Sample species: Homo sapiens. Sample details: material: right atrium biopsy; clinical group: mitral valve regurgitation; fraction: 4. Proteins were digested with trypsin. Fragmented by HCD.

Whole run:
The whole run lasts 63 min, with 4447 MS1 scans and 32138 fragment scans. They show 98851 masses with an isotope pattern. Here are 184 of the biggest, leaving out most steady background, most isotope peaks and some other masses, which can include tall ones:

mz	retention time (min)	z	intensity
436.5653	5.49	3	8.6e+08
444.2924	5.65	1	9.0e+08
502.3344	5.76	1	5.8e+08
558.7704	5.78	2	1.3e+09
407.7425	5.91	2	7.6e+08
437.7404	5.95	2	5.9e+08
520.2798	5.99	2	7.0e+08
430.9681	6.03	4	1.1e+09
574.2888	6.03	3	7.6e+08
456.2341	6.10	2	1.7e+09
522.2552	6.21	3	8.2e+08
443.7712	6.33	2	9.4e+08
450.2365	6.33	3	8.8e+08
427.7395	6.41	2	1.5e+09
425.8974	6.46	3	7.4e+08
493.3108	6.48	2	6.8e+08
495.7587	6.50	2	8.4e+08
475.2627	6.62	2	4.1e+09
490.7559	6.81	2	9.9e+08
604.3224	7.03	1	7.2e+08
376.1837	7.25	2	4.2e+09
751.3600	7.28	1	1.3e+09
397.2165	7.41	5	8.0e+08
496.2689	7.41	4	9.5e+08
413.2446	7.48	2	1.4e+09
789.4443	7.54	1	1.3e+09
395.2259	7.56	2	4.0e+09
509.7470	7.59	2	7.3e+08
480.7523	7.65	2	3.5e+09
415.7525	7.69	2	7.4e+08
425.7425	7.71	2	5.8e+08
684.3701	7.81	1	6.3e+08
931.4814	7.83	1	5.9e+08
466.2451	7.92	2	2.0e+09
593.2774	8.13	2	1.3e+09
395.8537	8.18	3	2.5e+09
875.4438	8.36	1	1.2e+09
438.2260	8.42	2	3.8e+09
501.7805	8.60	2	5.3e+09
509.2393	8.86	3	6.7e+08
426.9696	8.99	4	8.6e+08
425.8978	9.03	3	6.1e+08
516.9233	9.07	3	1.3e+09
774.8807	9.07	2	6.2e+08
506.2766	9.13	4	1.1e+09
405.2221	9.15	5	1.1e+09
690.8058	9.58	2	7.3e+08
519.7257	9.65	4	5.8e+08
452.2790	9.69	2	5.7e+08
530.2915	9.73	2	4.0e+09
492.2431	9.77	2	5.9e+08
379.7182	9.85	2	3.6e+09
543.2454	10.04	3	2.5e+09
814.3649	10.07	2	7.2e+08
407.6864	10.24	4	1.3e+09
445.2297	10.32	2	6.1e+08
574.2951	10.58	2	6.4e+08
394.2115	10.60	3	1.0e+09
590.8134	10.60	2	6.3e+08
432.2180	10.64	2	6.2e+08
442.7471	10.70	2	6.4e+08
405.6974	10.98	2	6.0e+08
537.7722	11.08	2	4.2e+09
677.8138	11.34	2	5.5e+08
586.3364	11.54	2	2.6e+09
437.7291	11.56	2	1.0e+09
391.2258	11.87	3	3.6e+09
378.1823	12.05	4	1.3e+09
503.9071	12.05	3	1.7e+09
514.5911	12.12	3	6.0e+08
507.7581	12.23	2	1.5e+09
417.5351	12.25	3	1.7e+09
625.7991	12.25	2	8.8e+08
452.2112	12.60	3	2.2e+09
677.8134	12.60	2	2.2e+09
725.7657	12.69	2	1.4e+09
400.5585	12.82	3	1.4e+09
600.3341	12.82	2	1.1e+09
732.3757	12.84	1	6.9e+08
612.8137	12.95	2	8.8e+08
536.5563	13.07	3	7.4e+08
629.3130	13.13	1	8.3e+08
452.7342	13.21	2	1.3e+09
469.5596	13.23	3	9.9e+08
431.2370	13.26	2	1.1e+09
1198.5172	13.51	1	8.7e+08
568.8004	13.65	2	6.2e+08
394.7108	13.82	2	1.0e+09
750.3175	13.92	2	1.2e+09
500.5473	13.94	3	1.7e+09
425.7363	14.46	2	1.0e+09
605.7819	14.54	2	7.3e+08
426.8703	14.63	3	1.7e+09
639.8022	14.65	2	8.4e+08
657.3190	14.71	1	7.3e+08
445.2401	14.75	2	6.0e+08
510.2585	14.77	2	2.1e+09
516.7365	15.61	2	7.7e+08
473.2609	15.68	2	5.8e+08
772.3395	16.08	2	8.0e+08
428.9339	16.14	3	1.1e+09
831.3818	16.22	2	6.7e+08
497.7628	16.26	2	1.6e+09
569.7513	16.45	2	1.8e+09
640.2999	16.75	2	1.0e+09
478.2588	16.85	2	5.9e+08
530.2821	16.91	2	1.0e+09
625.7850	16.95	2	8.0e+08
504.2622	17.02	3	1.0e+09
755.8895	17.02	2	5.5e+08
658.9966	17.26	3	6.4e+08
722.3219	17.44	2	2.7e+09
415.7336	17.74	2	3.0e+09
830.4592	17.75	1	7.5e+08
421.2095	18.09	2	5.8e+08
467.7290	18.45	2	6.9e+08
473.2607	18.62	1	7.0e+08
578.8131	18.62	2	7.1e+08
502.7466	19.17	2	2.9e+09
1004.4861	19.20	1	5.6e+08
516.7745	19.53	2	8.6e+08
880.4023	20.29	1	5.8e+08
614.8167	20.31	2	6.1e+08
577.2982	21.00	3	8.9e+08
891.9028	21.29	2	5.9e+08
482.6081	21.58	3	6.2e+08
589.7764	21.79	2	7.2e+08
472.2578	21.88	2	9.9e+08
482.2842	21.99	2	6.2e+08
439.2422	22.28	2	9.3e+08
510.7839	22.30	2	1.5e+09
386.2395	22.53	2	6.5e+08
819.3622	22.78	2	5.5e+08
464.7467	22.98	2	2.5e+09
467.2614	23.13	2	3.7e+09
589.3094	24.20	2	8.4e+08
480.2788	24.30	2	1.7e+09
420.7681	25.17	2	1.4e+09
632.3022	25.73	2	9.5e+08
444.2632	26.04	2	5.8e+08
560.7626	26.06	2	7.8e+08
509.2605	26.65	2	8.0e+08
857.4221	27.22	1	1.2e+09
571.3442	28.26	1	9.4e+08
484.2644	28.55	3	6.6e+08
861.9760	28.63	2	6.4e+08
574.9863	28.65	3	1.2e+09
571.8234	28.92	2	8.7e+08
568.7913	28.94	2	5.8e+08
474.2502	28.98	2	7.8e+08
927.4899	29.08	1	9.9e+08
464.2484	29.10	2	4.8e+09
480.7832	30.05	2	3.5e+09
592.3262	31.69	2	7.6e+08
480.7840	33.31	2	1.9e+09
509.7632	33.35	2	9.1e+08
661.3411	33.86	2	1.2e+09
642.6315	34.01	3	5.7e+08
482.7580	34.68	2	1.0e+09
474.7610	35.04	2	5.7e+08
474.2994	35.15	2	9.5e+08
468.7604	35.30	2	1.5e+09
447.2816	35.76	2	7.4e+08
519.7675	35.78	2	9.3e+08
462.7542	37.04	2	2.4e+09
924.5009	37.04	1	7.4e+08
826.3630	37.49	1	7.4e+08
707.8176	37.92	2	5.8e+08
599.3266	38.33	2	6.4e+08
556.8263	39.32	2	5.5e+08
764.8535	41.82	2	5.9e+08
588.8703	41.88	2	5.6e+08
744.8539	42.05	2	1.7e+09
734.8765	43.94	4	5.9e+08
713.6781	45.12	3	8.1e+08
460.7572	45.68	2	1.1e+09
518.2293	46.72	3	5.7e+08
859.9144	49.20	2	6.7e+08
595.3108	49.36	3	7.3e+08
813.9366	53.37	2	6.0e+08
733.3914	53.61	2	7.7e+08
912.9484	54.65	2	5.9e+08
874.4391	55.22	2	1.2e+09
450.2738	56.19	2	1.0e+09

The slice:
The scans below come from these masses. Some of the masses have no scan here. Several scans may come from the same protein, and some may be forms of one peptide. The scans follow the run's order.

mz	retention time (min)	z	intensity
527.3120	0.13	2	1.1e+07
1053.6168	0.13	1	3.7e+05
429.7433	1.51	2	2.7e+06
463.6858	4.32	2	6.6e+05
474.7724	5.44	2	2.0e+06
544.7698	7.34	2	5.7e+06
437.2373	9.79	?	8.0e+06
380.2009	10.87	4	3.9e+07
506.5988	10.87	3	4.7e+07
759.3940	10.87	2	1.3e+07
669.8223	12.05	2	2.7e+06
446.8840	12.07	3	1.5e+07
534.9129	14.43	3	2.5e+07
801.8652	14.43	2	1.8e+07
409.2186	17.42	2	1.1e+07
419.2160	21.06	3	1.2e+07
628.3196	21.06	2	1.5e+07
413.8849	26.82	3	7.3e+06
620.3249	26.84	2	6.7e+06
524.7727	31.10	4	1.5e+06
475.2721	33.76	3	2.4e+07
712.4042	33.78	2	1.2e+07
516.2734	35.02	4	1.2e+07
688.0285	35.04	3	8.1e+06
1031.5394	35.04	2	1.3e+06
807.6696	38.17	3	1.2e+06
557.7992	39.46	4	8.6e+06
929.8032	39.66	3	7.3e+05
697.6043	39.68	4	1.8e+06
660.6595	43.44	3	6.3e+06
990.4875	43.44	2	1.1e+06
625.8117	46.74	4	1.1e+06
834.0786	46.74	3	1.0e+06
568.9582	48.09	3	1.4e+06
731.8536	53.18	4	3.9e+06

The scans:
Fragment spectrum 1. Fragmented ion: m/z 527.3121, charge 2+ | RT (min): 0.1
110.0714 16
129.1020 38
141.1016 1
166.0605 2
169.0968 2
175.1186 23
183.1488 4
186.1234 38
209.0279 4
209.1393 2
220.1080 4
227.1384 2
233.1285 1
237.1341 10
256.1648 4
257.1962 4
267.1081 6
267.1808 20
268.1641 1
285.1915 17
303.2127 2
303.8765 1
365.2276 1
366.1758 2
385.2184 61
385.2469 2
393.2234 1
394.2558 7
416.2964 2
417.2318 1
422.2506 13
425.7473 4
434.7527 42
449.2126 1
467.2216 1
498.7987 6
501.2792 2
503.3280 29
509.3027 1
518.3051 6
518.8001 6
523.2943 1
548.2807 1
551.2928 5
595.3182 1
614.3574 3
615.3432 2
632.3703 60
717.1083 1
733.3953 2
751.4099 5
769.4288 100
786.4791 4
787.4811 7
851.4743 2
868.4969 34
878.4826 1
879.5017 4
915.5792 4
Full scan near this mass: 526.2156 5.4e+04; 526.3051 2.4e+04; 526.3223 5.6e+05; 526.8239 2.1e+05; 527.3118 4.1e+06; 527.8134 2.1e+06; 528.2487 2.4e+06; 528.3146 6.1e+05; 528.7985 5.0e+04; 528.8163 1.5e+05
Best hit: GKVHESIKR (prob. 99%)
Assigned peaks: 175.1186 = y1; 303.2127 = y2; 416.2964 = y3; 503.3280 = y4; 632.3703 = y5; 769.4288 = y6; 385.2184 = y6(2+); 868.4969 = y7; 434.7527 = y7(2+); 498.7987 = y8(2+); 186.1234 = b2; 285.1915 = b3; 422.2506 = b4; 551.2928 = b5; 751.4099 = b7; 879.5017 = b8; 614.3574 = y5-H2O; 615.3432 = y5-NH3; 851.4743 = y7-NH3; 425.7473 = y7-H2O(2+); 169.0968 = b2-NH3; 267.1808 = b3-H2O; 268.1641 = b3-NH3; 733.3953 = b7-H2O; 257.1962 = a3; 394.2558 = a4; 523.2943 = a5; 518.3051 = p-H2O(2+); 518.8001 = p-NH3(2+); 209.1393 = internal-VH-CO; 237.1341 = internal-VH; 267.1081 = internal-HE; 365.2276 = internal-KVH; 366.1758 = internal-VHE; 467.2216 = internal-HESI; 110.0714 = H immonium

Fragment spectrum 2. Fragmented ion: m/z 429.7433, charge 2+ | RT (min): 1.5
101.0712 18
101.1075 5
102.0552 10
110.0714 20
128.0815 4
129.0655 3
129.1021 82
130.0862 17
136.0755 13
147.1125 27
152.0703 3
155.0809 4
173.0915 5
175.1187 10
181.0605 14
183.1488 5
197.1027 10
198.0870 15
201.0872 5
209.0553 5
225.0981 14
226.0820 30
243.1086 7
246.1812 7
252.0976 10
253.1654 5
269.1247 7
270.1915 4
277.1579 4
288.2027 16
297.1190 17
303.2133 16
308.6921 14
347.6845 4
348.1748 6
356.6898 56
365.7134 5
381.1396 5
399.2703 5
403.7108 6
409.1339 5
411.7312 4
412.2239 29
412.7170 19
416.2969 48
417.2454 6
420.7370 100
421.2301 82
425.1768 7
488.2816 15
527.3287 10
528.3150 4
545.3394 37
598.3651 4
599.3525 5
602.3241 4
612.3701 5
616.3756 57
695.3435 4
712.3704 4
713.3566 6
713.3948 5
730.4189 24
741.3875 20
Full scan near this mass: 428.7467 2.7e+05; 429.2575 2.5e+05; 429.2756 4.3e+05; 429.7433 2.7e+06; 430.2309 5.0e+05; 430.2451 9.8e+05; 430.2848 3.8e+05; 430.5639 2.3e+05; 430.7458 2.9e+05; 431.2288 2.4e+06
Best hit: QNAELRK (prob. 99%)
Assigned peaks: 147.1125 = y1; 303.2133 = y2; 416.2969 = y3; 545.3394 = y4; 616.3756 = y5; 308.6921 = y5(2+); 730.4189 = y6; 365.7134 = y6(2+); 243.1086 = b2; 712.3704 = b6; 356.6898 = b6(2+); 129.1021 = y1-H2O; 130.0862 = y1-NH3; 399.2703 = y3-NH3; 527.3287 = y4-H2O; 528.3150 = y4-NH3; 598.3651 = y5-H2O; 599.3525 = y5-NH3; 713.3948 = y6-NH3; 225.0981 = b2-H2O; 226.0820 = b2-NH3; 297.1190 = b3-NH3; 425.1768 = b4-H2O; 695.3435 = b6-NH3; 347.6845 = b6-H2O(2+); 348.1748 = b6-NH3(2+); 101.0712 = a1; 420.7370 = p-H2O(2+); 421.2301 = p-NH3(2+); 173.0915 = internal-AE-CO; 201.0872 = internal-AE; 270.1915 = internal-LR; 101.1075 = K immonium; 102.0552 = E immonium

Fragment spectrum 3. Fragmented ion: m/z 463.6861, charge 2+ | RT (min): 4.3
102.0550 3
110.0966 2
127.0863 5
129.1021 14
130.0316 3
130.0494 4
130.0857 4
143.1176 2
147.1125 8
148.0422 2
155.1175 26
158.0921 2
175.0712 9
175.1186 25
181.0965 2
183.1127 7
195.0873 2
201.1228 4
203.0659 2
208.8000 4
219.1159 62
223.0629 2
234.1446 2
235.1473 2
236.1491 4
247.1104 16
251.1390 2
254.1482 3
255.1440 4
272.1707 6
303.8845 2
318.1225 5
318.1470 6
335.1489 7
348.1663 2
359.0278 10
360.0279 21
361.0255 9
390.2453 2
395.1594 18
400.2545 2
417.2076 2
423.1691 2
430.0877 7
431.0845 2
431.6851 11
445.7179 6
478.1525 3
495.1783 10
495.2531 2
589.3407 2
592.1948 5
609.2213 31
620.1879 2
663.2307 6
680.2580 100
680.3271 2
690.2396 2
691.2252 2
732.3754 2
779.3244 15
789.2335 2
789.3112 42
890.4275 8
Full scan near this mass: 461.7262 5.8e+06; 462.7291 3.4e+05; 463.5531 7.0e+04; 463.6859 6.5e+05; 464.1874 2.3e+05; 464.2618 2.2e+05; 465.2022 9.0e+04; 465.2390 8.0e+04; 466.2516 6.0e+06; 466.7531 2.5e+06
Best hit: M[Oxidation]VANC[Carbamidomethyl]C[Carbamidomethyl]R (prob. 99%)
Assigned peaks: 175.1186 = y1; 335.1489 = y2; 495.1783 = y3; 609.2213 = y4; 680.2580 = y5; 779.3244 = y6; 247.1104 = b2; 318.1470 = b3; 158.0921 = y1-NH3; 318.1225 = y2-NH3; 478.1525 = y3-NH3; 592.1948 = y4-NH3; 663.2307 = y5-NH3; 183.1127 = b2-CH4SO; 254.1482 = b3-CH4SO; 219.1159 = a2; 431.6851 = p-CH4SO(2+)

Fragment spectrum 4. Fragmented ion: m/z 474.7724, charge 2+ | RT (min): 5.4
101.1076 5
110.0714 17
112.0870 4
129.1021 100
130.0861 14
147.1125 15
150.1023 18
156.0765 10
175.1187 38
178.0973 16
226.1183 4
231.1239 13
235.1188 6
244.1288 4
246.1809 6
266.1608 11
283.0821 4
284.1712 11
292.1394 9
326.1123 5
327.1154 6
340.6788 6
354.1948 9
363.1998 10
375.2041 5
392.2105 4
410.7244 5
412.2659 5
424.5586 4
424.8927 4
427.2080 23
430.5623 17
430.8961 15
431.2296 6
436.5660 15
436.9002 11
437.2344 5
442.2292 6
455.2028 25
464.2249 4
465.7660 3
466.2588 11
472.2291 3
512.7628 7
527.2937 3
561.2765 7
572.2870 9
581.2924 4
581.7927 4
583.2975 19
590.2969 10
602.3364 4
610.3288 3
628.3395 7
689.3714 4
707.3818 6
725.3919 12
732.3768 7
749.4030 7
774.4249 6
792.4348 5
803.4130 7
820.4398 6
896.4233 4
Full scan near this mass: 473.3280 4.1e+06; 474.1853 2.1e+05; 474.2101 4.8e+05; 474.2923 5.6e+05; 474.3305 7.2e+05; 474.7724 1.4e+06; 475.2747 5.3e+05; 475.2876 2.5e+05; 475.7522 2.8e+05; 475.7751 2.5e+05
Best hit: KAFAEARR (prob. 99%)
Assigned peaks: 175.1187 = y1; 602.3364 = y5; 749.4030 = y6; 375.2041 = y6(2+); 820.4398 = y7; 410.7244 = y7(2+); 774.4249 = b7; 732.3768 = y6-NH3; 803.4130 = y7-NH3; 101.1076 = a1; 465.7660 = p-H2O(2+); 466.2588 = p-NH3(2+); 112.0870 = R-NH3 immonium

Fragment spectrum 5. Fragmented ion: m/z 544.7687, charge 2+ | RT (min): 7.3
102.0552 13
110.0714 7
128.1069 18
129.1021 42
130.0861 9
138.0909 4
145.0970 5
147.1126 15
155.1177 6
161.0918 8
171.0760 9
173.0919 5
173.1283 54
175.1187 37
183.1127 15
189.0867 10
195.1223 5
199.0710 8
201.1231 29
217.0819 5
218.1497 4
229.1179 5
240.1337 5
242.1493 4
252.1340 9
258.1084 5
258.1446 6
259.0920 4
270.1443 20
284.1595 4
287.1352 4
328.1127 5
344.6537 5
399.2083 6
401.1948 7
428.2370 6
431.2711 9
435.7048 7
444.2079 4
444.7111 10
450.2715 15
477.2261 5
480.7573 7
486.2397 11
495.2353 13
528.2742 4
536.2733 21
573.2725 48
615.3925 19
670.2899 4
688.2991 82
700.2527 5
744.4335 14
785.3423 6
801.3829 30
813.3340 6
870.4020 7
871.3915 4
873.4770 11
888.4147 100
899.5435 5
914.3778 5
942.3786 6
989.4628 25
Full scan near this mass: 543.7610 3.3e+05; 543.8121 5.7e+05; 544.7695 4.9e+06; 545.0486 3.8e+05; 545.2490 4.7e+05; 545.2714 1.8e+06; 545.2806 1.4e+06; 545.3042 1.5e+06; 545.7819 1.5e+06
Best hit: VTSLDSSSHR (prob. 99%)
Assigned peaks: 175.1187 = y1; 399.2083 = y3; 486.2397 = y4; 573.2725 = y5; 688.2991 = y6; 344.6537 = y6(2+); 801.3829 = y7; 401.1948 = y7(2+); 888.4147 = y8; 444.7111 = y8(2+); 989.4628 = y9; 495.2353 = y9(2+); 201.1231 = b2; 670.2899 = y6-H2O; 870.4020 = y8-H2O; 871.3915 = y8-NH3; 435.7048 = y8-H2O(2+); 183.1127 = b2-H2O; 270.1443 = b3-H2O; 173.1283 = a2; 161.0918 = internal-TS-CO; 171.0760 = internal-TS-H2O; 189.0867 = internal-TS; 229.1179 = internal-LD; 110.0714 = H immonium

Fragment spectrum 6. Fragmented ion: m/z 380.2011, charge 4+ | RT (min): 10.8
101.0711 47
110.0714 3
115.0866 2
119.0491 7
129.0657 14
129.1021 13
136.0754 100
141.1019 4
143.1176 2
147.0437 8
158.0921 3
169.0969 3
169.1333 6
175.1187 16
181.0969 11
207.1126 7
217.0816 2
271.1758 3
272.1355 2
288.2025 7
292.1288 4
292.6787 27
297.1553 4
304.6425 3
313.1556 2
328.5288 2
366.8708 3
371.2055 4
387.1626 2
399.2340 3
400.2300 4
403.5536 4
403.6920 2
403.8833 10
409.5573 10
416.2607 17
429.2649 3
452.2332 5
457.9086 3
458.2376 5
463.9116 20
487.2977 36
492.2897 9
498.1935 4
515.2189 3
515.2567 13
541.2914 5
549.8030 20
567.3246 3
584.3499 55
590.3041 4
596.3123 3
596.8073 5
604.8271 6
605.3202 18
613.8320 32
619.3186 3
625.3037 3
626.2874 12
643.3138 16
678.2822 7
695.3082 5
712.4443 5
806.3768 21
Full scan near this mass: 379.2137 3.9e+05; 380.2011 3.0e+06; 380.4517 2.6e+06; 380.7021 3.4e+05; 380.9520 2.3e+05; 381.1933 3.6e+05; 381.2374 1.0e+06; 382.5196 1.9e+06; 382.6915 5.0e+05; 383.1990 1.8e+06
Best hit: GAYQDRDKPAQIR (prob. 99%)
Assigned peaks: 175.1187 = y1; 288.2025 = y2; 416.2607 = y3; 487.2977 = y4; 584.3499 = y5; 292.6787 = y5(2+); 712.4443 = y6; 492.2897 = y8(2+); 328.5288 = y8(3+); 549.8030 = y9(2+); 366.8708 = y9(3+); 613.8320 = y10(2+); 409.5573 = y10(3+); 463.9116 = y11(3+); 129.0657 = b2; 292.1288 = b3; 158.0921 = y1-NH3; 271.1758 = y2-NH3; 399.2340 = y3-NH3; 567.3246 = y5-NH3; 541.2914 = y9-NH3(2+); 604.8271 = y10-H2O(2+); 605.3202 = y10-NH3(2+); 101.0711 = a2; 141.1019 = internal-PA-CO; 169.0969 = internal-PA; 272.1355 = internal-DR; 297.1553 = internal-PAQ; 387.1626 = internal-DRD; 400.2300 = internal-RDK; 515.2189 = internal-QDRD; 515.2567 = internal-DRDK; 136.0754 = Y immonium

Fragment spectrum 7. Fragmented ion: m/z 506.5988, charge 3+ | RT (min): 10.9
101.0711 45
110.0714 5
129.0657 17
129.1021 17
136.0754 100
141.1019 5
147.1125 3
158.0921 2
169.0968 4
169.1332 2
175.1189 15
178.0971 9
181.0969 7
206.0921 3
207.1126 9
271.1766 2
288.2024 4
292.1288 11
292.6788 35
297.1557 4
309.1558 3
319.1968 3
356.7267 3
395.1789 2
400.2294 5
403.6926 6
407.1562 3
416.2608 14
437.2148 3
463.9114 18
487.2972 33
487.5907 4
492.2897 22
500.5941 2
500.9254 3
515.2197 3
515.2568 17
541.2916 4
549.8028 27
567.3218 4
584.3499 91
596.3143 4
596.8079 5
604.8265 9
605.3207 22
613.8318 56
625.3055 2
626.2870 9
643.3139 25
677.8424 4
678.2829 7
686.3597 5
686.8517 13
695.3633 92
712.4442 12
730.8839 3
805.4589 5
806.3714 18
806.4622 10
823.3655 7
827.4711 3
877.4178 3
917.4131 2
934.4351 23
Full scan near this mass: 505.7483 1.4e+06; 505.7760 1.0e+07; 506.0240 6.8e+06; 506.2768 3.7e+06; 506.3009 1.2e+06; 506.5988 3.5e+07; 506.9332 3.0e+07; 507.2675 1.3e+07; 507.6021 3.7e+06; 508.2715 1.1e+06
The same neutral mass as scan 6, in a different charge state and at about the same time. Recurring here: that scan's y4, y5, y5(2+), y6, y8(2+), y9(2+), y10(2+) and y11(3+).
Best hit: GAYQDRDKPAQIR (prob. 99%)
Assigned peaks: 175.1189 = y1; 288.2024 = y2; 416.2608 = y3; 487.2972 = y4; 584.3499 = y5; 292.6788 = y5(2+); 712.4442 = y6; 356.7267 = y6(2+); 827.4711 = y7; 492.2897 = y8(2+); 549.8028 = y9(2+); 613.8318 = y10(2+); 695.3633 = y11(2+); 463.9114 = y11(3+); 730.8839 = y12(2+); 487.5907 = y12(3+); 129.0657 = b2; 292.1288 = b3; 934.4351 = b8; 158.0921 = y1-NH3; 271.1766 = y2-NH3; 567.3218 = y5-NH3; 541.2916 = y9-NH3(2+); 604.8265 = y10-H2O(2+); 605.3207 = y10-NH3(2+); 686.3597 = y11-H2O(2+); 686.8517 = y11-NH3(2+); 917.4131 = b8-NH3; 101.0711 = a2; 500.5941 = p-H2O(3+); 500.9254 = p-NH3(3+); 141.1019 = internal-PA-CO; 169.0968 = internal-PA; 297.1557 = internal-PAQ; 400.2294 = internal-RDK; 407.1562 = internal-YQD; 515.2197 = internal-QDRD; 515.2568 = internal-DRDK; 136.0754 = Y immonium

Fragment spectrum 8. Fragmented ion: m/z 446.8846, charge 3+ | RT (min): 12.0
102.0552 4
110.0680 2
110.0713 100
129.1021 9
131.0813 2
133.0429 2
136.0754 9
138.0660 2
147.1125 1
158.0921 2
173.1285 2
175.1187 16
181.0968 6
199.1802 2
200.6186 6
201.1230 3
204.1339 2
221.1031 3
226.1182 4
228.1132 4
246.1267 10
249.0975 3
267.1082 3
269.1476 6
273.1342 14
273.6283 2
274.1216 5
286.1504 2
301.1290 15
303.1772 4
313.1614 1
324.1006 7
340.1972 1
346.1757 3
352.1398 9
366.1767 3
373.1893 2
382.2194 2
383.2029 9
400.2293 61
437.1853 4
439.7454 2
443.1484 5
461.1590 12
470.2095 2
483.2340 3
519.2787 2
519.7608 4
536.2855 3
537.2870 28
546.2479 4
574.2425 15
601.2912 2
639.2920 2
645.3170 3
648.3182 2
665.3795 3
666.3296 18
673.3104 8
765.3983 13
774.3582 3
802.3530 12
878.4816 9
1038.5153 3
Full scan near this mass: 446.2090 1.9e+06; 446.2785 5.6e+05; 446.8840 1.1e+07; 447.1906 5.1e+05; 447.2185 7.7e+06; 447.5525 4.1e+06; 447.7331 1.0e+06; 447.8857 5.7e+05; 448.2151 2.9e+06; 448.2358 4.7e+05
Best hit: HYC[Carbamidomethyl]LVEHPQR (prob. 99%)
Assigned peaks: 175.1187 = y1; 303.1772 = y2; 400.2293 = y3; 200.6186 = y3(2+); 537.2870 = y4; 269.1476 = y4(2+); 666.3296 = y5; 765.3983 = y6; 383.2029 = y6(2+); 878.4816 = y7; 439.7454 = y7(2+); 1038.5153 = y8; 519.7608 = y8(2+); 601.2912 = y9(2+); 301.1290 = b2; 461.1590 = b3; 574.2425 = b4; 673.3104 = b5; 802.3530 = b6; 470.2095 = b7(2+); 158.0921 = y1-NH3; 286.1504 = y2-NH3; 382.2194 = y3-H2O; 519.2787 = y4-H2O; 648.3182 = y5-H2O; 443.1484 = b3-H2O; 273.1342 = a2; 546.2479 = a4; 645.3170 = a5; 774.3582 = a6; 226.1182 = internal-PQ; 246.1267 = internal-C[Carbamidomethyl]L-CO; 249.0975 = internal-EH-H2O; 267.1082 = internal-EH; 274.1216 = internal-C[Carbamidomethyl]L; 324.1006 = internal-YC[Carbamidomethyl]; 366.1767 = internal-VEH; 373.1893 = internal-C[Carbamidomethyl]LV; 437.1853 = internal-YC[Carbamidomethyl]L; 102.0552 = E immonium; 110.0713 = H immonium; 133.0429 = C(cam) immonium; 136.0754 = Y immonium

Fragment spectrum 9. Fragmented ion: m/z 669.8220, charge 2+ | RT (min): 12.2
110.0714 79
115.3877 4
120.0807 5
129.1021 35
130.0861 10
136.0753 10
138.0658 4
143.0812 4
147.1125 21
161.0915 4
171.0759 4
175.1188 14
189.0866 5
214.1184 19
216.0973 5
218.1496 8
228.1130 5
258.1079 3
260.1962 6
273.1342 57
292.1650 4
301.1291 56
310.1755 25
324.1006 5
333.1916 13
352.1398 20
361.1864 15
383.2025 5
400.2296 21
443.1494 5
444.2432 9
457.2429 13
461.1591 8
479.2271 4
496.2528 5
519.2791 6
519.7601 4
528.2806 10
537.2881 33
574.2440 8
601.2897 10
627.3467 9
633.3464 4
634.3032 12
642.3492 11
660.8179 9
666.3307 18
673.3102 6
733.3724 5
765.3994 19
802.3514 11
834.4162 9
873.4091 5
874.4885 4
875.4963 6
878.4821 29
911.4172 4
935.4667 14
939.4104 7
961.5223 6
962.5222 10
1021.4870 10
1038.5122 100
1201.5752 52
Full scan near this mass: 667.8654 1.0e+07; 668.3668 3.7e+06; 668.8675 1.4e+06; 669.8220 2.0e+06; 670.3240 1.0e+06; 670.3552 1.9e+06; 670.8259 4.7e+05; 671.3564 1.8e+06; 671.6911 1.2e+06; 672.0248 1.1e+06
The same neutral mass as scan 8, in a different charge state and at about the same time. Recurring here: scan 8's y4, y5, y6, y6(2+), y7, y8, y8(2+) and y9(2+).
Best hit: HYC[Carbamidomethyl]LVEHPQR (prob. 99%)
Assigned peaks: 175.1188 = y1; 400.2296 = y3; 537.2881 = y4; 666.3307 = y5; 765.3994 = y6; 383.2025 = y6(2+); 878.4821 = y7; 1038.5122 = y8; 519.7601 = y8(2+); 1201.5752 = y9; 601.2897 = y9(2+); 301.1291 = b2; 461.1591 = b3; 574.2440 = b4; 673.3102 = b5; 802.3514 = b6; 939.4104 = b7; 519.2791 = y4-H2O; 1021.4870 = y8-NH3; 443.1494 = b3-H2O; 273.1342 = a2; 911.4172 = a7; 660.8179 = p-H2O(2+); 324.1006 = internal-YC[Carbamidomethyl]; 110.0714 = H immonium; 136.0753 = Y immonium

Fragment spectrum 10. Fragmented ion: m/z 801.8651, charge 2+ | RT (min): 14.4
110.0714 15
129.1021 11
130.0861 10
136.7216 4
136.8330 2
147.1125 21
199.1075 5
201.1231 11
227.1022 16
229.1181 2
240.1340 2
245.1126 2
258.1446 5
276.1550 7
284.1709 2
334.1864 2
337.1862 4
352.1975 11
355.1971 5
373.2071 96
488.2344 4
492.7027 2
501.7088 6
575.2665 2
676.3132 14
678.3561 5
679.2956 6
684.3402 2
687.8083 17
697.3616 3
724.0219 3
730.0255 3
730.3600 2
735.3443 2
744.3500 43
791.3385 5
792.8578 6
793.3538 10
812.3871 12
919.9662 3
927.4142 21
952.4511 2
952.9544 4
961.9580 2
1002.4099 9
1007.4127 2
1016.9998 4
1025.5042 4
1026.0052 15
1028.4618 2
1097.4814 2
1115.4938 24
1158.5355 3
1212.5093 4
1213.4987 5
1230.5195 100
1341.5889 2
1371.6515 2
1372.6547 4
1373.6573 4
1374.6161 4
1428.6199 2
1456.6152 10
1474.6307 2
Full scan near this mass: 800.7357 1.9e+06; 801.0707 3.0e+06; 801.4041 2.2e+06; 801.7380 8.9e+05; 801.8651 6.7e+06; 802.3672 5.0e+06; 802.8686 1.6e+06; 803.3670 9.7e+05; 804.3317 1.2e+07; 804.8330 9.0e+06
Best hit: DLPNRTDDTSDPEK (prob. 99%)
Assigned peaks: 147.1125 = y1; 276.1550 = y2; 373.2071 = y3; 488.2344 = y4; 575.2665 = y5; 676.3132 = y6; 791.3385 = y7; 1007.4127 = y9; 1374.6161 = y12; 687.8083 = y12(2+); 744.3500 = y13(2+); 229.1181 = b2; 697.3616 = b6; 812.3871 = b7; 927.4142 = b8; 1028.4618 = b9; 1115.4938 = b10; 1230.5195 = b11; 1456.6152 = b13; 129.1021 = y1-H2O; 130.0861 = y1-NH3; 258.1446 = y2-H2O; 355.1971 = y3-H2O; 679.2956 = y12-NH3(2+); 735.3443 = y13-H2O(2+); 1097.4814 = b10-H2O; 1212.5093 = b11-H2O; 1213.4987 = b11-NH3; 201.1231 = a2; 1428.6199 = a13; 792.8578 = p-H2O(2+); 793.3538 = p-NH3(2+); 199.1075 = internal-PE-CO; 227.1022 = internal-PE

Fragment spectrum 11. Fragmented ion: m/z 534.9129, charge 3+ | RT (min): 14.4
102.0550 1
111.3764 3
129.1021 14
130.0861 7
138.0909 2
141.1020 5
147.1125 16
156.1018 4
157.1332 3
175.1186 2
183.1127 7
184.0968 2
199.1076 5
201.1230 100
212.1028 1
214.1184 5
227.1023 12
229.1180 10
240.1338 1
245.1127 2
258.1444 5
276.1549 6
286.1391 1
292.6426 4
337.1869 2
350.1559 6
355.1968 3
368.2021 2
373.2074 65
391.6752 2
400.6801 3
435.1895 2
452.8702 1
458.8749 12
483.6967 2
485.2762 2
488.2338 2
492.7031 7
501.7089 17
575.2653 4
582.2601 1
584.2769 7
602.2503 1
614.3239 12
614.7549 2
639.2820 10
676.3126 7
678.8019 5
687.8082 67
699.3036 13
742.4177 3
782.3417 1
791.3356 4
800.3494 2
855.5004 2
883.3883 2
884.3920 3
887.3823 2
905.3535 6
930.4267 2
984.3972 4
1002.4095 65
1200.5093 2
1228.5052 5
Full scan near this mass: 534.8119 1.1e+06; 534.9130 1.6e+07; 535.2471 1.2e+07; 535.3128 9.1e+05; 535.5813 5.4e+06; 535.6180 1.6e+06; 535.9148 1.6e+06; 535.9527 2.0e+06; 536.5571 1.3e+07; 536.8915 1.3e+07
The same neutral mass as scan 10, in a different charge state and at about the same time. Shared peaks include scan 10's y1, y2, y3, y4, y5, y6, y7 and y12(2+).
Best hit: DLPNRTDDTSDPEK (prob. 99%)
Assigned peaks: 147.1125 = y1; 276.1549 = y2; 373.2074 = y3; 488.2338 = y4; 575.2653 = y5; 676.3126 = y6; 791.3356 = y7; 582.2601 = y10(2+); 639.2820 = y11(2+); 687.8082 = y12(2+); 458.8749 = y12(3+); 229.1180 = b2; 129.1021 = y1-H2O; 130.0861 = y1-NH3; 258.1444 = y2-H2O; 355.1968 = y3-H2O; 678.8019 = y12-H2O(2+); 201.1230 = a2; 199.1076 = internal-PE-CO; 212.1028 = internal-PN; 227.1023 = internal-PE; 368.2021 = internal-PNR; 584.2769 = internal-PNRTD; 699.3036 = internal-PNRTDD; 102.0550 = E immonium

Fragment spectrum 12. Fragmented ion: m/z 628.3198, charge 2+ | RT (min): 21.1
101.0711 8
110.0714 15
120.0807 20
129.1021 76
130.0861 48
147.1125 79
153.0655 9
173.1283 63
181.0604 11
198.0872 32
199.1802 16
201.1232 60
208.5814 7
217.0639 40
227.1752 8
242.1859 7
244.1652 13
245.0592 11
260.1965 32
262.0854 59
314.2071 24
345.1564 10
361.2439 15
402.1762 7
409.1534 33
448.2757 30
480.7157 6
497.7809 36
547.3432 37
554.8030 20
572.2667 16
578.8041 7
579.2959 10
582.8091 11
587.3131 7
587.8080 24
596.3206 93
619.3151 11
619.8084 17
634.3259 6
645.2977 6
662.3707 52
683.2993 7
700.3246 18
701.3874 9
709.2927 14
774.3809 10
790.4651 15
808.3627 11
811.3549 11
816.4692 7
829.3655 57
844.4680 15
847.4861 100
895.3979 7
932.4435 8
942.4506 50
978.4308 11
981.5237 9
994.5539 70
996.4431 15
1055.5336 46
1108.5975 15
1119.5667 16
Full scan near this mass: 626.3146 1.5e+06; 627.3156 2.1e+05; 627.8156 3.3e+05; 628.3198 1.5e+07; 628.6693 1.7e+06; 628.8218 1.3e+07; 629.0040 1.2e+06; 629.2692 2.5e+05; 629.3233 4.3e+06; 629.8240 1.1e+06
Best hit: M[Oxidation]NFGKDVSTLK (prob. 99%)
Assigned peaks: 147.1125 = y1; 260.1965 = y2; 361.2439 = y3; 448.2757 = y4; 547.3432 = y5; 662.3707 = y6; 790.4651 = y7; 847.4861 = y8; 994.5539 = y9; 497.7809 = y9(2+); 1108.5975 = y10; 554.8030 = y10(2+); 262.0854 = b2; 409.1534 = b3; 709.2927 = b6; 808.3627 = b7; 895.3979 = b8; 996.4431 = b9; 129.1021 = y1-H2O; 130.0861 = y1-NH3; 242.1859 = y2-H2O; 198.0872 = b2-CH4SO; 245.0592 = b2-NH3; 345.1564 = b3-CH4SO; 402.1762 = b4-CH4SO; 645.2977 = b6-CH4SO; 932.4435 = b9-CH4SO; 978.4308 = b9-H2O; 596.3206 = p-CH4SO(2+); 619.3151 = p-H2O(2+); 619.8084 = p-NH3(2+); 120.0807 = F immonium

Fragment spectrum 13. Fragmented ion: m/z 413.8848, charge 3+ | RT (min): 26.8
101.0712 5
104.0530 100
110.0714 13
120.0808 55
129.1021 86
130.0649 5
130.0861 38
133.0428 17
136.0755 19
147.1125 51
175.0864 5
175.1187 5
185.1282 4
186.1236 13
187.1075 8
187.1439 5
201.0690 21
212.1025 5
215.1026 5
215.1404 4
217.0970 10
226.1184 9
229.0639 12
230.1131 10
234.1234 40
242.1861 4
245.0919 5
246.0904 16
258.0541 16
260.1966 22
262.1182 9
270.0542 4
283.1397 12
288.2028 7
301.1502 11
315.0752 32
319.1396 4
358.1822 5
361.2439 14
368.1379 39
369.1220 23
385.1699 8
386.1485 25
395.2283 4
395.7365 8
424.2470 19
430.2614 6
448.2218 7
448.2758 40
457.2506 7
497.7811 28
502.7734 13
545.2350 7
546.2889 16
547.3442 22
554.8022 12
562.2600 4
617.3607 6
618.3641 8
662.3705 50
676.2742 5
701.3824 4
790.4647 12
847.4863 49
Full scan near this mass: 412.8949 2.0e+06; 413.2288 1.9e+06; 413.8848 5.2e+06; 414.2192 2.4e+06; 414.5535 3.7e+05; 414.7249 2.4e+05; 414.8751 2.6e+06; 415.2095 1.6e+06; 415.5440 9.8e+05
Relative to scan 12, the neutral mass is about 15.99 Da lighter. Recurring here: scan 12's y3, y4, y5, y6, y7, y8, y9(2+) and y10(2+). Moved by the same mass: that scan's b2 to 246.0904.
Best hit: MNFGKDVSTLK (prob. 99%)
Assigned peaks: 147.1125 = y1; 260.1966 = y2; 361.2439 = y3; 448.2758 = y4; 547.3442 = y5; 662.3705 = y6; 790.4647 = y7; 395.7365 = y7(2+); 847.4863 = y8; 424.2470 = y8(2+); 497.7811 = y9(2+); 554.8022 = y10(2+); 246.0904 = b2; 129.1021 = y1-H2O; 130.0861 = y1-NH3; 242.1861 = y2-H2O; 430.2614 = y4-H2O; 546.2889 = y10-NH3(2+); 229.0639 = b2-NH3; 676.2742 = b6-NH3; 186.1236 = internal-GK; 187.1075 = internal-VS; 187.1439 = internal-TL-CO; 215.1026 = internal-DV; 215.1404 = internal-TL; 234.1234 = internal-NF-CO; 262.1182 = internal-NF; 301.1502 = internal-GKD; 319.1396 = internal-NFG; 448.2218 = internal-FGKD; 104.0530 = M immonium; 120.0808 = F immonium

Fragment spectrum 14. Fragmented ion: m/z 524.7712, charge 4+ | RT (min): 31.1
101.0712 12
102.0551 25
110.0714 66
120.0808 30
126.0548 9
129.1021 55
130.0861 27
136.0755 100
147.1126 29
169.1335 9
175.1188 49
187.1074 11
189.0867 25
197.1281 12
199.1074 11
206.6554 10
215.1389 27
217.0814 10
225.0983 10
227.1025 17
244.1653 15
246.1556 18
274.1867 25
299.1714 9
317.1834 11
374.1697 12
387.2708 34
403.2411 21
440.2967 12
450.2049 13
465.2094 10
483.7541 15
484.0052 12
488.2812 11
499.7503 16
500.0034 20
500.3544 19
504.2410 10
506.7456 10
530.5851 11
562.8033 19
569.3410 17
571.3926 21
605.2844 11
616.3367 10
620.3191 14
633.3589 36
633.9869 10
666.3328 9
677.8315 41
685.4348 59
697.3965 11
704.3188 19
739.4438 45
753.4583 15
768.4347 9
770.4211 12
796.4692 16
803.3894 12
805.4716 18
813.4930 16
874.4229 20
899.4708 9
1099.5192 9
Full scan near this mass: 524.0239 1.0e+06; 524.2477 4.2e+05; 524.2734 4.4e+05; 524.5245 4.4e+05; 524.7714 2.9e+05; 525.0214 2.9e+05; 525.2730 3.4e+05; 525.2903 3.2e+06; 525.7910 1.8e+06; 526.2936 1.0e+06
Best hit: no reliable match

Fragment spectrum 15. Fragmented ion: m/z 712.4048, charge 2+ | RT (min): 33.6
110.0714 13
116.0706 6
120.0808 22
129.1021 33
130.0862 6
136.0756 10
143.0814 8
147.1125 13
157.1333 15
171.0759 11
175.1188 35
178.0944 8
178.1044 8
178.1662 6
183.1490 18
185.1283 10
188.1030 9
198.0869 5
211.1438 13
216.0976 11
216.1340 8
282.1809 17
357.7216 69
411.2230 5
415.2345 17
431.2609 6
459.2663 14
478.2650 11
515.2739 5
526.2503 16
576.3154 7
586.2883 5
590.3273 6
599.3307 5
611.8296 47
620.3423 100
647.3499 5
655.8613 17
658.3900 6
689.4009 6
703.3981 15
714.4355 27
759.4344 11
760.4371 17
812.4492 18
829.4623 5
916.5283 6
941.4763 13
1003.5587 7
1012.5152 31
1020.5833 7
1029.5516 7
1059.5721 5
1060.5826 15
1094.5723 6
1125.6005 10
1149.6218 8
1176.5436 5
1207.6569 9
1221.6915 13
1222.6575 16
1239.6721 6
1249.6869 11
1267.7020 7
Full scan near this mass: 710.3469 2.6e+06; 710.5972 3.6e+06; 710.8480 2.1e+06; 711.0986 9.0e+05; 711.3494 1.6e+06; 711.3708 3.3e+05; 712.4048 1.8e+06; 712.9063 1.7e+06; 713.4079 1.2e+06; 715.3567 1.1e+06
Best hit: LAPLAEDVRGNLR (prob. 99%)
Assigned peaks: 175.1188 = y1; 459.2663 = y4; 714.4355 = y6; 357.7216 = y6(2+); 829.4623 = y7; 415.2345 = y7(2+); 515.2739 = y9(2+); 1239.6721 = y11; 620.3423 = y11(2+); 655.8613 = y12(2+); 185.1283 = b2; 282.1809 = b3; 1249.6869 = b12; 941.4763 = y8-NH3; 1012.5152 = y9-NH3; 1125.6005 = y10-NH3; 1222.6575 = y11-NH3; 611.8296 = y11-NH3(2+); 647.3499 = y12-NH3(2+); 157.1333 = a2; 1221.6915 = a12; 703.3981 = p-H2O(2+); 183.1490 = internal-PL-CO; 211.1438 = internal-PL; 411.2230 = internal-PLAE; 526.2503 = internal-PLAED

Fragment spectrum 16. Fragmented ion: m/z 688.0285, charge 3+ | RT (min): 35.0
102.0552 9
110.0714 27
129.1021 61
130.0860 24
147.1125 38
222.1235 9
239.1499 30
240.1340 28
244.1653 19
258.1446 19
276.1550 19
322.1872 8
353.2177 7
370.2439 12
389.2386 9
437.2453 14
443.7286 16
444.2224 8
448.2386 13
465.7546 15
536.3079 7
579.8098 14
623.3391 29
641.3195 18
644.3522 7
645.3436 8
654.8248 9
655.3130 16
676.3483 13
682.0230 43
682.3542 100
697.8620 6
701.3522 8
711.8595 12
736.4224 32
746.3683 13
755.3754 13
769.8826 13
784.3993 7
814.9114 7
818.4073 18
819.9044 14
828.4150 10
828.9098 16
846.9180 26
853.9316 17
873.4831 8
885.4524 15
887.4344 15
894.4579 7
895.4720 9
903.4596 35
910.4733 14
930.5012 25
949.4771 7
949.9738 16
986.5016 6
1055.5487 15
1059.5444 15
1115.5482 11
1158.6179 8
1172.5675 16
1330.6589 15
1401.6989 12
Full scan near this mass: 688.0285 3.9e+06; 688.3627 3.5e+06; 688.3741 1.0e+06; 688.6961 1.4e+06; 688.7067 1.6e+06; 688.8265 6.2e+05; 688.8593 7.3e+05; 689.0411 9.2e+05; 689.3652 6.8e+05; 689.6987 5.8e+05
Best hit: QKLGPHAGDVEGHLSFLEK (prob. 99%)
Assigned peaks: 147.1125 = y1; 276.1550 = y2; 389.2386 = y3; 536.3079 = y4; 623.3391 = y5; 736.4224 = y6; 873.4831 = y7; 437.2453 = y7(2+); 930.5012 = y8; 465.7546 = y8(2+); 1059.5444 = y9; 1158.6179 = y10; 579.8098 = y10(2+); 1330.6589 = y12; 1401.6989 = y13; 701.3522 = y13(2+); 769.8826 = y14(2+); 818.4073 = y15(2+); 846.9180 = y16(2+); 903.4596 = y17(2+); 645.3436 = y18(3+); 370.2439 = b3; 129.1021 = y1-H2O; 130.0860 = y1-NH3; 258.1446 = y2-H2O; 894.4579 = y17-H2O(2+); 239.1499 = b2-H2O; 240.1340 = b2-NH3; 353.2177 = b3-NH3; 644.3522 = b6-NH3; 322.1872 = b6-H2O(2+); 887.4344 = b9-NH3; 443.7286 = b9-H2O(2+); 444.2224 = b9-NH3(2+); 986.5016 = b10-NH3; 1115.5482 = b11-NH3; 1172.5675 = b12-NH3; 654.8248 = b13-H2O(2+); 655.3130 = b13-NH3(2+); 711.8595 = b14-NH3(2+); 755.3754 = b15-NH3(2+); 828.4150 = b16-H2O(2+); 828.9098 = b16-NH3(2+); 885.4524 = b17-NH3(2+); 949.4771 = b18-H2O(2+); 949.9738 = b18-NH3(2+); 682.0230 = p-H2O(3+); 682.3542 = p-NH3(3+); 102.0552 = E immonium; 110.0714 = H immonium

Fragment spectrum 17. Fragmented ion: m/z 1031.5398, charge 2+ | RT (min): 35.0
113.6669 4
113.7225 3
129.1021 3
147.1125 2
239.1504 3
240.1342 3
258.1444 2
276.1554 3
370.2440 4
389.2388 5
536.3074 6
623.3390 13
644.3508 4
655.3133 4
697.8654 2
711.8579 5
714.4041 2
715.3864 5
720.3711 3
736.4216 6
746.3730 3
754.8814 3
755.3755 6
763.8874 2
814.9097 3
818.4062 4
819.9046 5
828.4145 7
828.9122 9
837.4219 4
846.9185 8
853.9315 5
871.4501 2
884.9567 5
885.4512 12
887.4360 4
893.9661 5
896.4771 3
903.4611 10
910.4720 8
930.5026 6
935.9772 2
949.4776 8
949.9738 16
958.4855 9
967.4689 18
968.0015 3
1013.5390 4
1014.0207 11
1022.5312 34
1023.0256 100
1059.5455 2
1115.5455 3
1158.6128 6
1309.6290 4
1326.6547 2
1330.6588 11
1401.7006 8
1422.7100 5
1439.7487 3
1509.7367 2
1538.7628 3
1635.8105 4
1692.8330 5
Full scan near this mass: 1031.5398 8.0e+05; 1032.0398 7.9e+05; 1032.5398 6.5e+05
The same neutral mass as scan 16, at another charge and at about the same time. Recurring here: that scan's y8, y9, y10, y12, y13, y15(2+), y16(2+) and y17(2+).
Best hit: QKLGPHAGDVEGHLSFLEK (prob. 99%)
Assigned peaks: 147.1125 = y1; 276.1554 = y2; 389.2388 = y3; 536.3074 = y4; 623.3390 = y5; 736.4216 = y6; 930.5026 = y8; 1059.5455 = y9; 1158.6128 = y10; 1330.6588 = y12; 1401.7006 = y13; 1538.7628 = y14; 1635.8105 = y15; 818.4062 = y15(2+); 1692.8330 = y16; 846.9185 = y16(2+); 903.4611 = y17(2+); 370.2440 = b3; 1326.6547 = b13; 1439.7487 = b14; 720.3711 = b14(2+); 763.8874 = b15(2+); 837.4219 = b16(2+); 893.9661 = b17(2+); 958.4855 = b18(2+); 129.1021 = y1-H2O; 258.1444 = y2-H2O; 239.1504 = b2-H2O; 240.1342 = b2-NH3; 644.3508 = b6-NH3; 714.4041 = b7-H2O; 715.3864 = b7-NH3; 887.4360 = b9-NH3; 1115.5455 = b11-NH3; 1309.6290 = b13-NH3; 655.3133 = b13-NH3(2+); 1422.7100 = b14-NH3; 711.8579 = b14-NH3(2+); 1509.7367 = b15-NH3; 754.8814 = b15-H2O(2+); 755.3755 = b15-NH3(2+); 828.4145 = b16-H2O(2+); 828.9122 = b16-NH3(2+); 884.9567 = b17-H2O(2+); 885.4512 = b17-NH3(2+); 949.4776 = b18-H2O(2+); 949.9738 = b18-NH3(2+); 1022.5312 = p-H2O(2+); 1023.0256 = p-NH3(2+)

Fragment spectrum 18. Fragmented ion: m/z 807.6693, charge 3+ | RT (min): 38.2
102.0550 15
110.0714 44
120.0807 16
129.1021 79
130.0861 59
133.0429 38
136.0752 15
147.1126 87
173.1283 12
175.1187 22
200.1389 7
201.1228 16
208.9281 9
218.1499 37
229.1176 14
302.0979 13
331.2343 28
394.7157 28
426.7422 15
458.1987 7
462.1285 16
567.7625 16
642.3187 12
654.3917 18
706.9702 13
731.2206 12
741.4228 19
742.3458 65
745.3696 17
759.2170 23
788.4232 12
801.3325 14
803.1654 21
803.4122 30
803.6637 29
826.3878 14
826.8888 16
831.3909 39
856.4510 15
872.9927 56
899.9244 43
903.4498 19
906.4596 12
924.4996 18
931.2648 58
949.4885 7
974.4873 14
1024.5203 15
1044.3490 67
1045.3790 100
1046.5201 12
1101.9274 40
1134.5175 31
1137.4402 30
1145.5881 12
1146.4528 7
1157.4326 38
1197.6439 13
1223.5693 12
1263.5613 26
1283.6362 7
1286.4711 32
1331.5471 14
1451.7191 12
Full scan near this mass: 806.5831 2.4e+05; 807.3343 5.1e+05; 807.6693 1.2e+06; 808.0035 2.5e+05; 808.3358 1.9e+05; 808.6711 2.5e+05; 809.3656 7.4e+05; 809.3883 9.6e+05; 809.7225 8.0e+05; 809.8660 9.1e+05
Best hit: unassigned

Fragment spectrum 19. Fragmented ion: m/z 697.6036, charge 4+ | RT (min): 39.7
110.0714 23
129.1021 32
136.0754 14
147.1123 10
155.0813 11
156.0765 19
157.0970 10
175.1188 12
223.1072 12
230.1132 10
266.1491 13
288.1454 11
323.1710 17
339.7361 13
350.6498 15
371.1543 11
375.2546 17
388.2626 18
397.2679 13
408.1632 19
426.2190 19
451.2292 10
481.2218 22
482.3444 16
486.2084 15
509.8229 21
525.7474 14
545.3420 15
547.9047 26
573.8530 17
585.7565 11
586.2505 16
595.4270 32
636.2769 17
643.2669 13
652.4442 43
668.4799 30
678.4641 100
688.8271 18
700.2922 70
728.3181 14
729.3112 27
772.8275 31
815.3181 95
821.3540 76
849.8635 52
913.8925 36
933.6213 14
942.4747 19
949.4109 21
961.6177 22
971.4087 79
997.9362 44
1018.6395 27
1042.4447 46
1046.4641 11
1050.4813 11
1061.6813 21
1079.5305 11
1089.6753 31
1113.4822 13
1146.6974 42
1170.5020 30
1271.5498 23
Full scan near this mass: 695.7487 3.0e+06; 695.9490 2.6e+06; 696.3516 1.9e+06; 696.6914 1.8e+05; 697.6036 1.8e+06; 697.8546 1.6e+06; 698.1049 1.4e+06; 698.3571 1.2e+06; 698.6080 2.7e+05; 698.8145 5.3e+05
Best hit: IRLVLTPPAGAGPSGETGAAGVDGGC[Carbamidomethyl]GGRH (prob. 99%)
Assigned peaks: 156.0765 = y1; 426.2190 = y4; 586.2505 = y5; 643.2669 = y6; 700.2922 = y7; 350.6498 = y7(2+); 815.3181 = y8; 408.1632 = y8(2+); 971.4087 = y10; 486.2084 = y10(2+); 1042.4447 = y11; 1113.4822 = y12; 1170.5020 = y13; 585.7565 = y13(2+); 1271.5498 = y14; 636.2769 = y14(2+); 729.3112 = y16(2+); 772.8275 = y17(2+); 821.3540 = y18(2+); 547.9047 = y18(3+); 849.8635 = y19(2+); 913.8925 = y21(2+); 949.4109 = y22(2+); 997.9362 = y23(2+); 1046.4641 = y24(2+); 482.3444 = b4; 595.4270 = b5; 397.2679 = b7(2+); 961.6177 = b9; 1018.6395 = b10; 509.8229 = b10(2+); 1089.6753 = b11; 545.3420 = b11(2+); 1146.6974 = b12; 573.8530 = b12(2+); 678.4641 = b6-H2O; 339.7361 = b6-H2O(2+); 388.2626 = b7-H2O(2+); 933.6213 = a9; 1061.6813 = a11; 129.1021 = internal-GV-CO; 155.0813 = internal-GP; 157.0970 = internal-GV; 230.1132 = internal-TGA; 266.1491 = internal-PPA; 323.1710 = internal-PPAG; 371.1543 = internal-PSGE; 451.2292 = internal-PPAGAG; 110.0714 = H immonium

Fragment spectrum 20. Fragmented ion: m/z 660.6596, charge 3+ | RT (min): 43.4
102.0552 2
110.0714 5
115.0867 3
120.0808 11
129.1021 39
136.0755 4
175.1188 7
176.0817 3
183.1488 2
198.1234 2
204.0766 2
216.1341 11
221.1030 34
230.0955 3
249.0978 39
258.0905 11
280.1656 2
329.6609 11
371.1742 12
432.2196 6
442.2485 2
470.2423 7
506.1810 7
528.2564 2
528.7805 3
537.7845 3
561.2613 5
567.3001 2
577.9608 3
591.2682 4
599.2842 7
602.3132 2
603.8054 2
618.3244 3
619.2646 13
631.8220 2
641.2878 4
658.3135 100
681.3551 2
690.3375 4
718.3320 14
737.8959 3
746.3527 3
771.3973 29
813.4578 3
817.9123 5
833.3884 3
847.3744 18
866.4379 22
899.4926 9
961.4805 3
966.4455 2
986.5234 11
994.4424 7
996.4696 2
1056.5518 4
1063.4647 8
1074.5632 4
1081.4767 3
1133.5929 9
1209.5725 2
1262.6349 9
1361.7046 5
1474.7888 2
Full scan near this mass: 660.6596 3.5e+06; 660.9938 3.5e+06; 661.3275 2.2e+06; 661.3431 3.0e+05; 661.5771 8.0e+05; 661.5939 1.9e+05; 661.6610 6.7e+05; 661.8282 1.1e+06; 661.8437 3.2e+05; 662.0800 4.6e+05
Best hit: [Gln->pyro-Glu]-QHPC[Carbamidomethyl]LVEFSKLPEQER (prob. 99%)
Assigned peaks: 175.1188 = y1; 432.2196 = y3; 561.2613 = y4; 658.3135 = y5; 329.6609 = y5(2+); 771.3973 = y6; 899.4926 = y7; 986.5234 = y8; 1133.5929 = y9; 567.3001 = y9(2+); 1262.6349 = y10; 631.8220 = y10(2+); 1361.7046 = y11; 681.3551 = y11(2+); 1474.7888 = y12; 737.8959 = y12(2+); 817.9123 = y13(2+); 866.4379 = y14(2+); 577.9608 = y14(3+); 249.0978 = b2; 506.1810 = b4; 619.2646 = b5; 718.3320 = b6; 847.3744 = b7; 994.4424 = b8; 1081.4767 = b9; 1209.5725 = b10; 641.2878 = y5-NH3; 1063.4647 = b9-H2O; 221.1030 = a2; 591.2682 = a5; 690.3375 = a6; 966.4455 = a8; 198.1234 = internal-SK-H2O; 216.1341 = internal-SK; 230.0955 = internal-PC[Carbamidomethyl]-CO; 258.0905 = internal-PC[Carbamidomethyl]; 371.1742 = internal-PC[Carbamidomethyl]L; 470.2423 = internal-PC[Carbamidomethyl]LV; 599.2842 = internal-PC[Carbamidomethyl]LVE; 746.3527 = internal-PC[Carbamidomethyl]LVEF; 102.0552 = E immonium; 110.0714 = H immonium; 120.0808 = F immonium

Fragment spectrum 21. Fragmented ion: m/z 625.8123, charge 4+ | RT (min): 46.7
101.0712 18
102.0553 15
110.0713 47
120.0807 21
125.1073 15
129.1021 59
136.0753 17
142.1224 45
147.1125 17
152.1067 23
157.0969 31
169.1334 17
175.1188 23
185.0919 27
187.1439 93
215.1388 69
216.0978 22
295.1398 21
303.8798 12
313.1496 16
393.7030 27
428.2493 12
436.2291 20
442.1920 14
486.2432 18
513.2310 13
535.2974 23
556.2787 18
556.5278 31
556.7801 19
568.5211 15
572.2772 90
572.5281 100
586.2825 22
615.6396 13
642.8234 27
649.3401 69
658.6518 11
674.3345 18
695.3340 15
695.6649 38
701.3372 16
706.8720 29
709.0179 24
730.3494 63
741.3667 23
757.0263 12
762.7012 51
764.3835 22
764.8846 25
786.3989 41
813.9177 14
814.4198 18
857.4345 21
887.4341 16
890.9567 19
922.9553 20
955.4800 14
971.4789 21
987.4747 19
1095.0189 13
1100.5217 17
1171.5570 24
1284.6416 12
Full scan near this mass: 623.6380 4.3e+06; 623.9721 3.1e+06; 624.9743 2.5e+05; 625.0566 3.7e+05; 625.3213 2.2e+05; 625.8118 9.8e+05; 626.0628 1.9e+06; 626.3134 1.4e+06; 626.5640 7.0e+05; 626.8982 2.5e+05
Best hit: LTPSQEAM[Oxidation]VDKLAENAHNVW[Trp->Kynurenin]AR (prob. 90%)
Assigned peaks: 175.1188 = y1; 436.2291 = y3; 535.2974 = y4; 649.3401 = y5; 786.3989 = y6; 393.7030 = y6(2+); 857.4345 = y7; 971.4789 = y8; 486.2432 = y8(2+); 1100.5217 = y9; 1171.5570 = y10; 586.2825 = y10(2+); 1284.6416 = y11; 642.8234 = y11(2+); 706.8720 = y12(2+); 764.3835 = y13(2+); 813.9177 = y14(2+); 887.4341 = y15(2+); 922.9553 = y16(2+); 615.6396 = y16(3+); 987.4747 = y17(2+); 658.6518 = y17(3+); 701.3372 = y18(3+); 1095.0189 = y19(2+); 730.3494 = y19(3+); 762.7012 = y20(3+); 572.2772 = y20(4+); 215.1388 = b2; 890.9567 = y16-CH4SO(2+); 955.4800 = y17-CH4SO(2+); 187.1439 = a2; 157.0969 = internal-PS-CO; 185.0919 = internal-PS; 216.0978 = internal-SQ; 295.1398 = internal-PSQ-H2O; 313.1496 = internal-PSQ; 428.2493 = internal-DKLA; 442.1920 = internal-PSQE; 513.2310 = internal-PSQEA; 101.0712 = Q immonium; 102.0553 = E immonium; 110.0713 = H immonium; 572.5281 = y20(4+)+i; 764.8846 = y13(2+)+i; 814.4198 = y14(2+)+i

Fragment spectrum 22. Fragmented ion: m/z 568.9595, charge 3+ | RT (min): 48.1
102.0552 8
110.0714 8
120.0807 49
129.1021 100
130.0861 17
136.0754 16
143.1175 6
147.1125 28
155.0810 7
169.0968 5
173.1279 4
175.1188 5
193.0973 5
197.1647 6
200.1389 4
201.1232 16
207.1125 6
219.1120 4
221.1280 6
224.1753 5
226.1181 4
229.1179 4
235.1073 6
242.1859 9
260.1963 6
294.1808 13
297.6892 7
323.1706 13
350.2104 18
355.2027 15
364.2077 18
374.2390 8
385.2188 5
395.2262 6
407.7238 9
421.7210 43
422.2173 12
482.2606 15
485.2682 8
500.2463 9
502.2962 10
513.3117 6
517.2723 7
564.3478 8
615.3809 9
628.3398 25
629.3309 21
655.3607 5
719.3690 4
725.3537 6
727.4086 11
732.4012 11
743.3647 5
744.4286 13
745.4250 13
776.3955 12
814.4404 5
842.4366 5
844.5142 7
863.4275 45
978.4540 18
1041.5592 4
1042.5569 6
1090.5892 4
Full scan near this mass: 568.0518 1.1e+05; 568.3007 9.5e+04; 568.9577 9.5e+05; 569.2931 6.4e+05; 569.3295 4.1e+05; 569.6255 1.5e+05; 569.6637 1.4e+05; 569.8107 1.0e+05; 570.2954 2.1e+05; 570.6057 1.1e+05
Best hit: DLRDKVN[Deamidated]SFFSTFK (prob. 99%)
Assigned peaks: 147.1125 = y1; 294.1808 = y2; 395.2262 = y3; 482.2606 = y4; 629.3309 = y5; 776.3955 = y6; 863.4275 = y7; 978.4540 = y8; 229.1179 = b2; 385.2188 = b3; 500.2463 = b4; 628.3398 = b5; 727.4086 = b6; 364.2077 = b6(2+); 842.4366 = b7; 421.7210 = b7(2+); 129.1021 = y1-H2O; 130.0861 = y1-NH3; 355.2027 = b6-H2O(2+); 201.1232 = a2; 814.4404 = a7; 207.1125 = internal-SF-CO; 235.1073 = internal-SF; 513.3117 = internal-LRDK; 120.0807 = F immonium

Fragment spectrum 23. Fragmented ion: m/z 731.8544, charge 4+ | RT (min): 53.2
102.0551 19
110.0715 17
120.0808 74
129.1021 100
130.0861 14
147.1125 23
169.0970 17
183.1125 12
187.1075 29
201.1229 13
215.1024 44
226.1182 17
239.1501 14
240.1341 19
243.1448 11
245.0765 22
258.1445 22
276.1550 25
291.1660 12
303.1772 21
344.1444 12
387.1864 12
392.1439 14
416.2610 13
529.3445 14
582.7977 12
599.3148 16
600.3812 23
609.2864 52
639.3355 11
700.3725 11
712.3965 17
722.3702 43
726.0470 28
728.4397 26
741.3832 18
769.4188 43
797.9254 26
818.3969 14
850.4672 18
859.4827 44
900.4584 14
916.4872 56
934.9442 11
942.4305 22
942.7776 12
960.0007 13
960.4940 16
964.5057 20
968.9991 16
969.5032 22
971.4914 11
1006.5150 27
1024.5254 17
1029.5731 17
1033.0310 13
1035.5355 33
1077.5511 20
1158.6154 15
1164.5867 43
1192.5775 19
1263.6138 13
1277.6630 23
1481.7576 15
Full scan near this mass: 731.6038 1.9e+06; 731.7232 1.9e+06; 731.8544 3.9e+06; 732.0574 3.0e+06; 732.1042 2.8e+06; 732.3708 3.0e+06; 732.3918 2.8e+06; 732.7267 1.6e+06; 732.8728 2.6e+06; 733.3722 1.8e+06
Best hit: VDEFVTHNLSFDEINKAFELM[Oxidation]HSGK selected as M+1 (prob. 85%); alternatively anything else (prob. 15%)
Assigned peaks: 147.1125 = y1; 291.1660 = y3; 934.9442 = y16(2+); 215.1024 = b2; 344.1444 = b3; 942.4305 = b8; 129.1021 = y1-H2O; 130.0861 = y1-NH3; 900.4584 = y8-CH4SO; 971.4914 = y9-CH4SO; 187.1075 = a2; 102.0551 = E immonium; 110.0715 = H immonium; 120.0808 = F immonium

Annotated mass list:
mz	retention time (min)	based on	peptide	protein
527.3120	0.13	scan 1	GKVHESIKR	RYR2
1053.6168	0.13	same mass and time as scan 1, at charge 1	GKVHESIKR	RYR2
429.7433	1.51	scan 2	QNAELRK	ROCK2
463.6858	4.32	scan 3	M[Oxidation]VANC[Carbamidomethyl]C[Carbamidomethyl]R	RYR2
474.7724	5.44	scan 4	KAFAEARR	NEXN
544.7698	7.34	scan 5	VTSLDSSSHR	RYR2
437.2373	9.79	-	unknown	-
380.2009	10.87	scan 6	GAYQDRDKPAQIR	CCT4
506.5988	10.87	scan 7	GAYQDRDKPAQIR	CCT4
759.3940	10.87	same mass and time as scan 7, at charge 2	GAYQDRDKPAQIR	CCT4
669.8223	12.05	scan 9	HYC[Carbamidomethyl]LVEHPQR	RYR2
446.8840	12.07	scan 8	HYC[Carbamidomethyl]LVEHPQR	RYR2
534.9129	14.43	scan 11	DLPNRTDDTSDPEK	RYR2
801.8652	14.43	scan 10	DLPNRTDDTSDPEK	RYR2
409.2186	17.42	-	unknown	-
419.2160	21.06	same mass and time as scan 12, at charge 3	M[Oxidation]NFGKDVSTLK	RYR2
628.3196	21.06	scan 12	M[Oxidation]NFGKDVSTLK	RYR2
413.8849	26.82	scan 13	MNFGKDVSTLK	RYR2
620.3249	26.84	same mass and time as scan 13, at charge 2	MNFGKDVSTLK	RYR2
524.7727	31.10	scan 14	unknown	-
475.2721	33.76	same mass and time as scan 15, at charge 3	LAPLAEDVRGNLR	APOA4
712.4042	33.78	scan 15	LAPLAEDVRGNLR	APOA4
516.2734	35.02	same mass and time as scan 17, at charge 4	QKLGPHAGDVEGHLSFLEK	APOA4
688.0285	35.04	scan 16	QKLGPHAGDVEGHLSFLEK	APOA4
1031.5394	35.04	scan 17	QKLGPHAGDVEGHLSFLEK	APOA4
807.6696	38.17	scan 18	unknown	-
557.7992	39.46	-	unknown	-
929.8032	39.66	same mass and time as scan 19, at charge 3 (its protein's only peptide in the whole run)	IRLVLTPPAGAGPSGETGAAGVDGGC[Carbamidomethyl]GGRH	LIPE (rests on one peptide)
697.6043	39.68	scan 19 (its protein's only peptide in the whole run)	IRLVLTPPAGAGPSGETGAAGVDGGC[Carbamidomethyl]GGRH	LIPE (rests on one peptide)
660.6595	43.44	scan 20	[Gln->pyro-Glu]-QHPC[Carbamidomethyl]LVEFSKLPEQER	RYR2
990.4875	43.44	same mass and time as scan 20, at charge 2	[Gln->pyro-Glu]-QHPC[Carbamidomethyl]LVEFSKLPEQER	RYR2
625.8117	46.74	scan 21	LTPSQEAM[Oxidation]VDKLAENAHNVW[Trp->Kynurenin]AR	RYR2
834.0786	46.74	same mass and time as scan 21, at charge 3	LTPSQEAM[Oxidation]VDKLAENAHNVW[Trp->Kynurenin]AR	RYR2
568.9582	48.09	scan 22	DLRDKVN[Deamidated]SFFSTFK	APOA4
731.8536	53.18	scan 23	VDEFVTHNLSFDEINKAFELM[Oxidation]HSGK selected as M+1	ADH5

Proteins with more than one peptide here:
- Scans 1, 3, 5, 8, 9, 10, 11, 12, 13, 20 and 21: 8 peptides of Ryanodine receptor 2 (RYR2, Q92736). These scans cover residues 914-929, 988-1009, 1215-1225, 1474-1482, 2192-2198, 3533-3546, 3572-3581 and 4544-4553 of its 4967 residues.
- Scans 15, 16, 17 and 22: 3 peptides of Apolipoprotein A-IV (APOA4, P06727). These scans cover residues 267-279 and 327-359 of its 396 residues.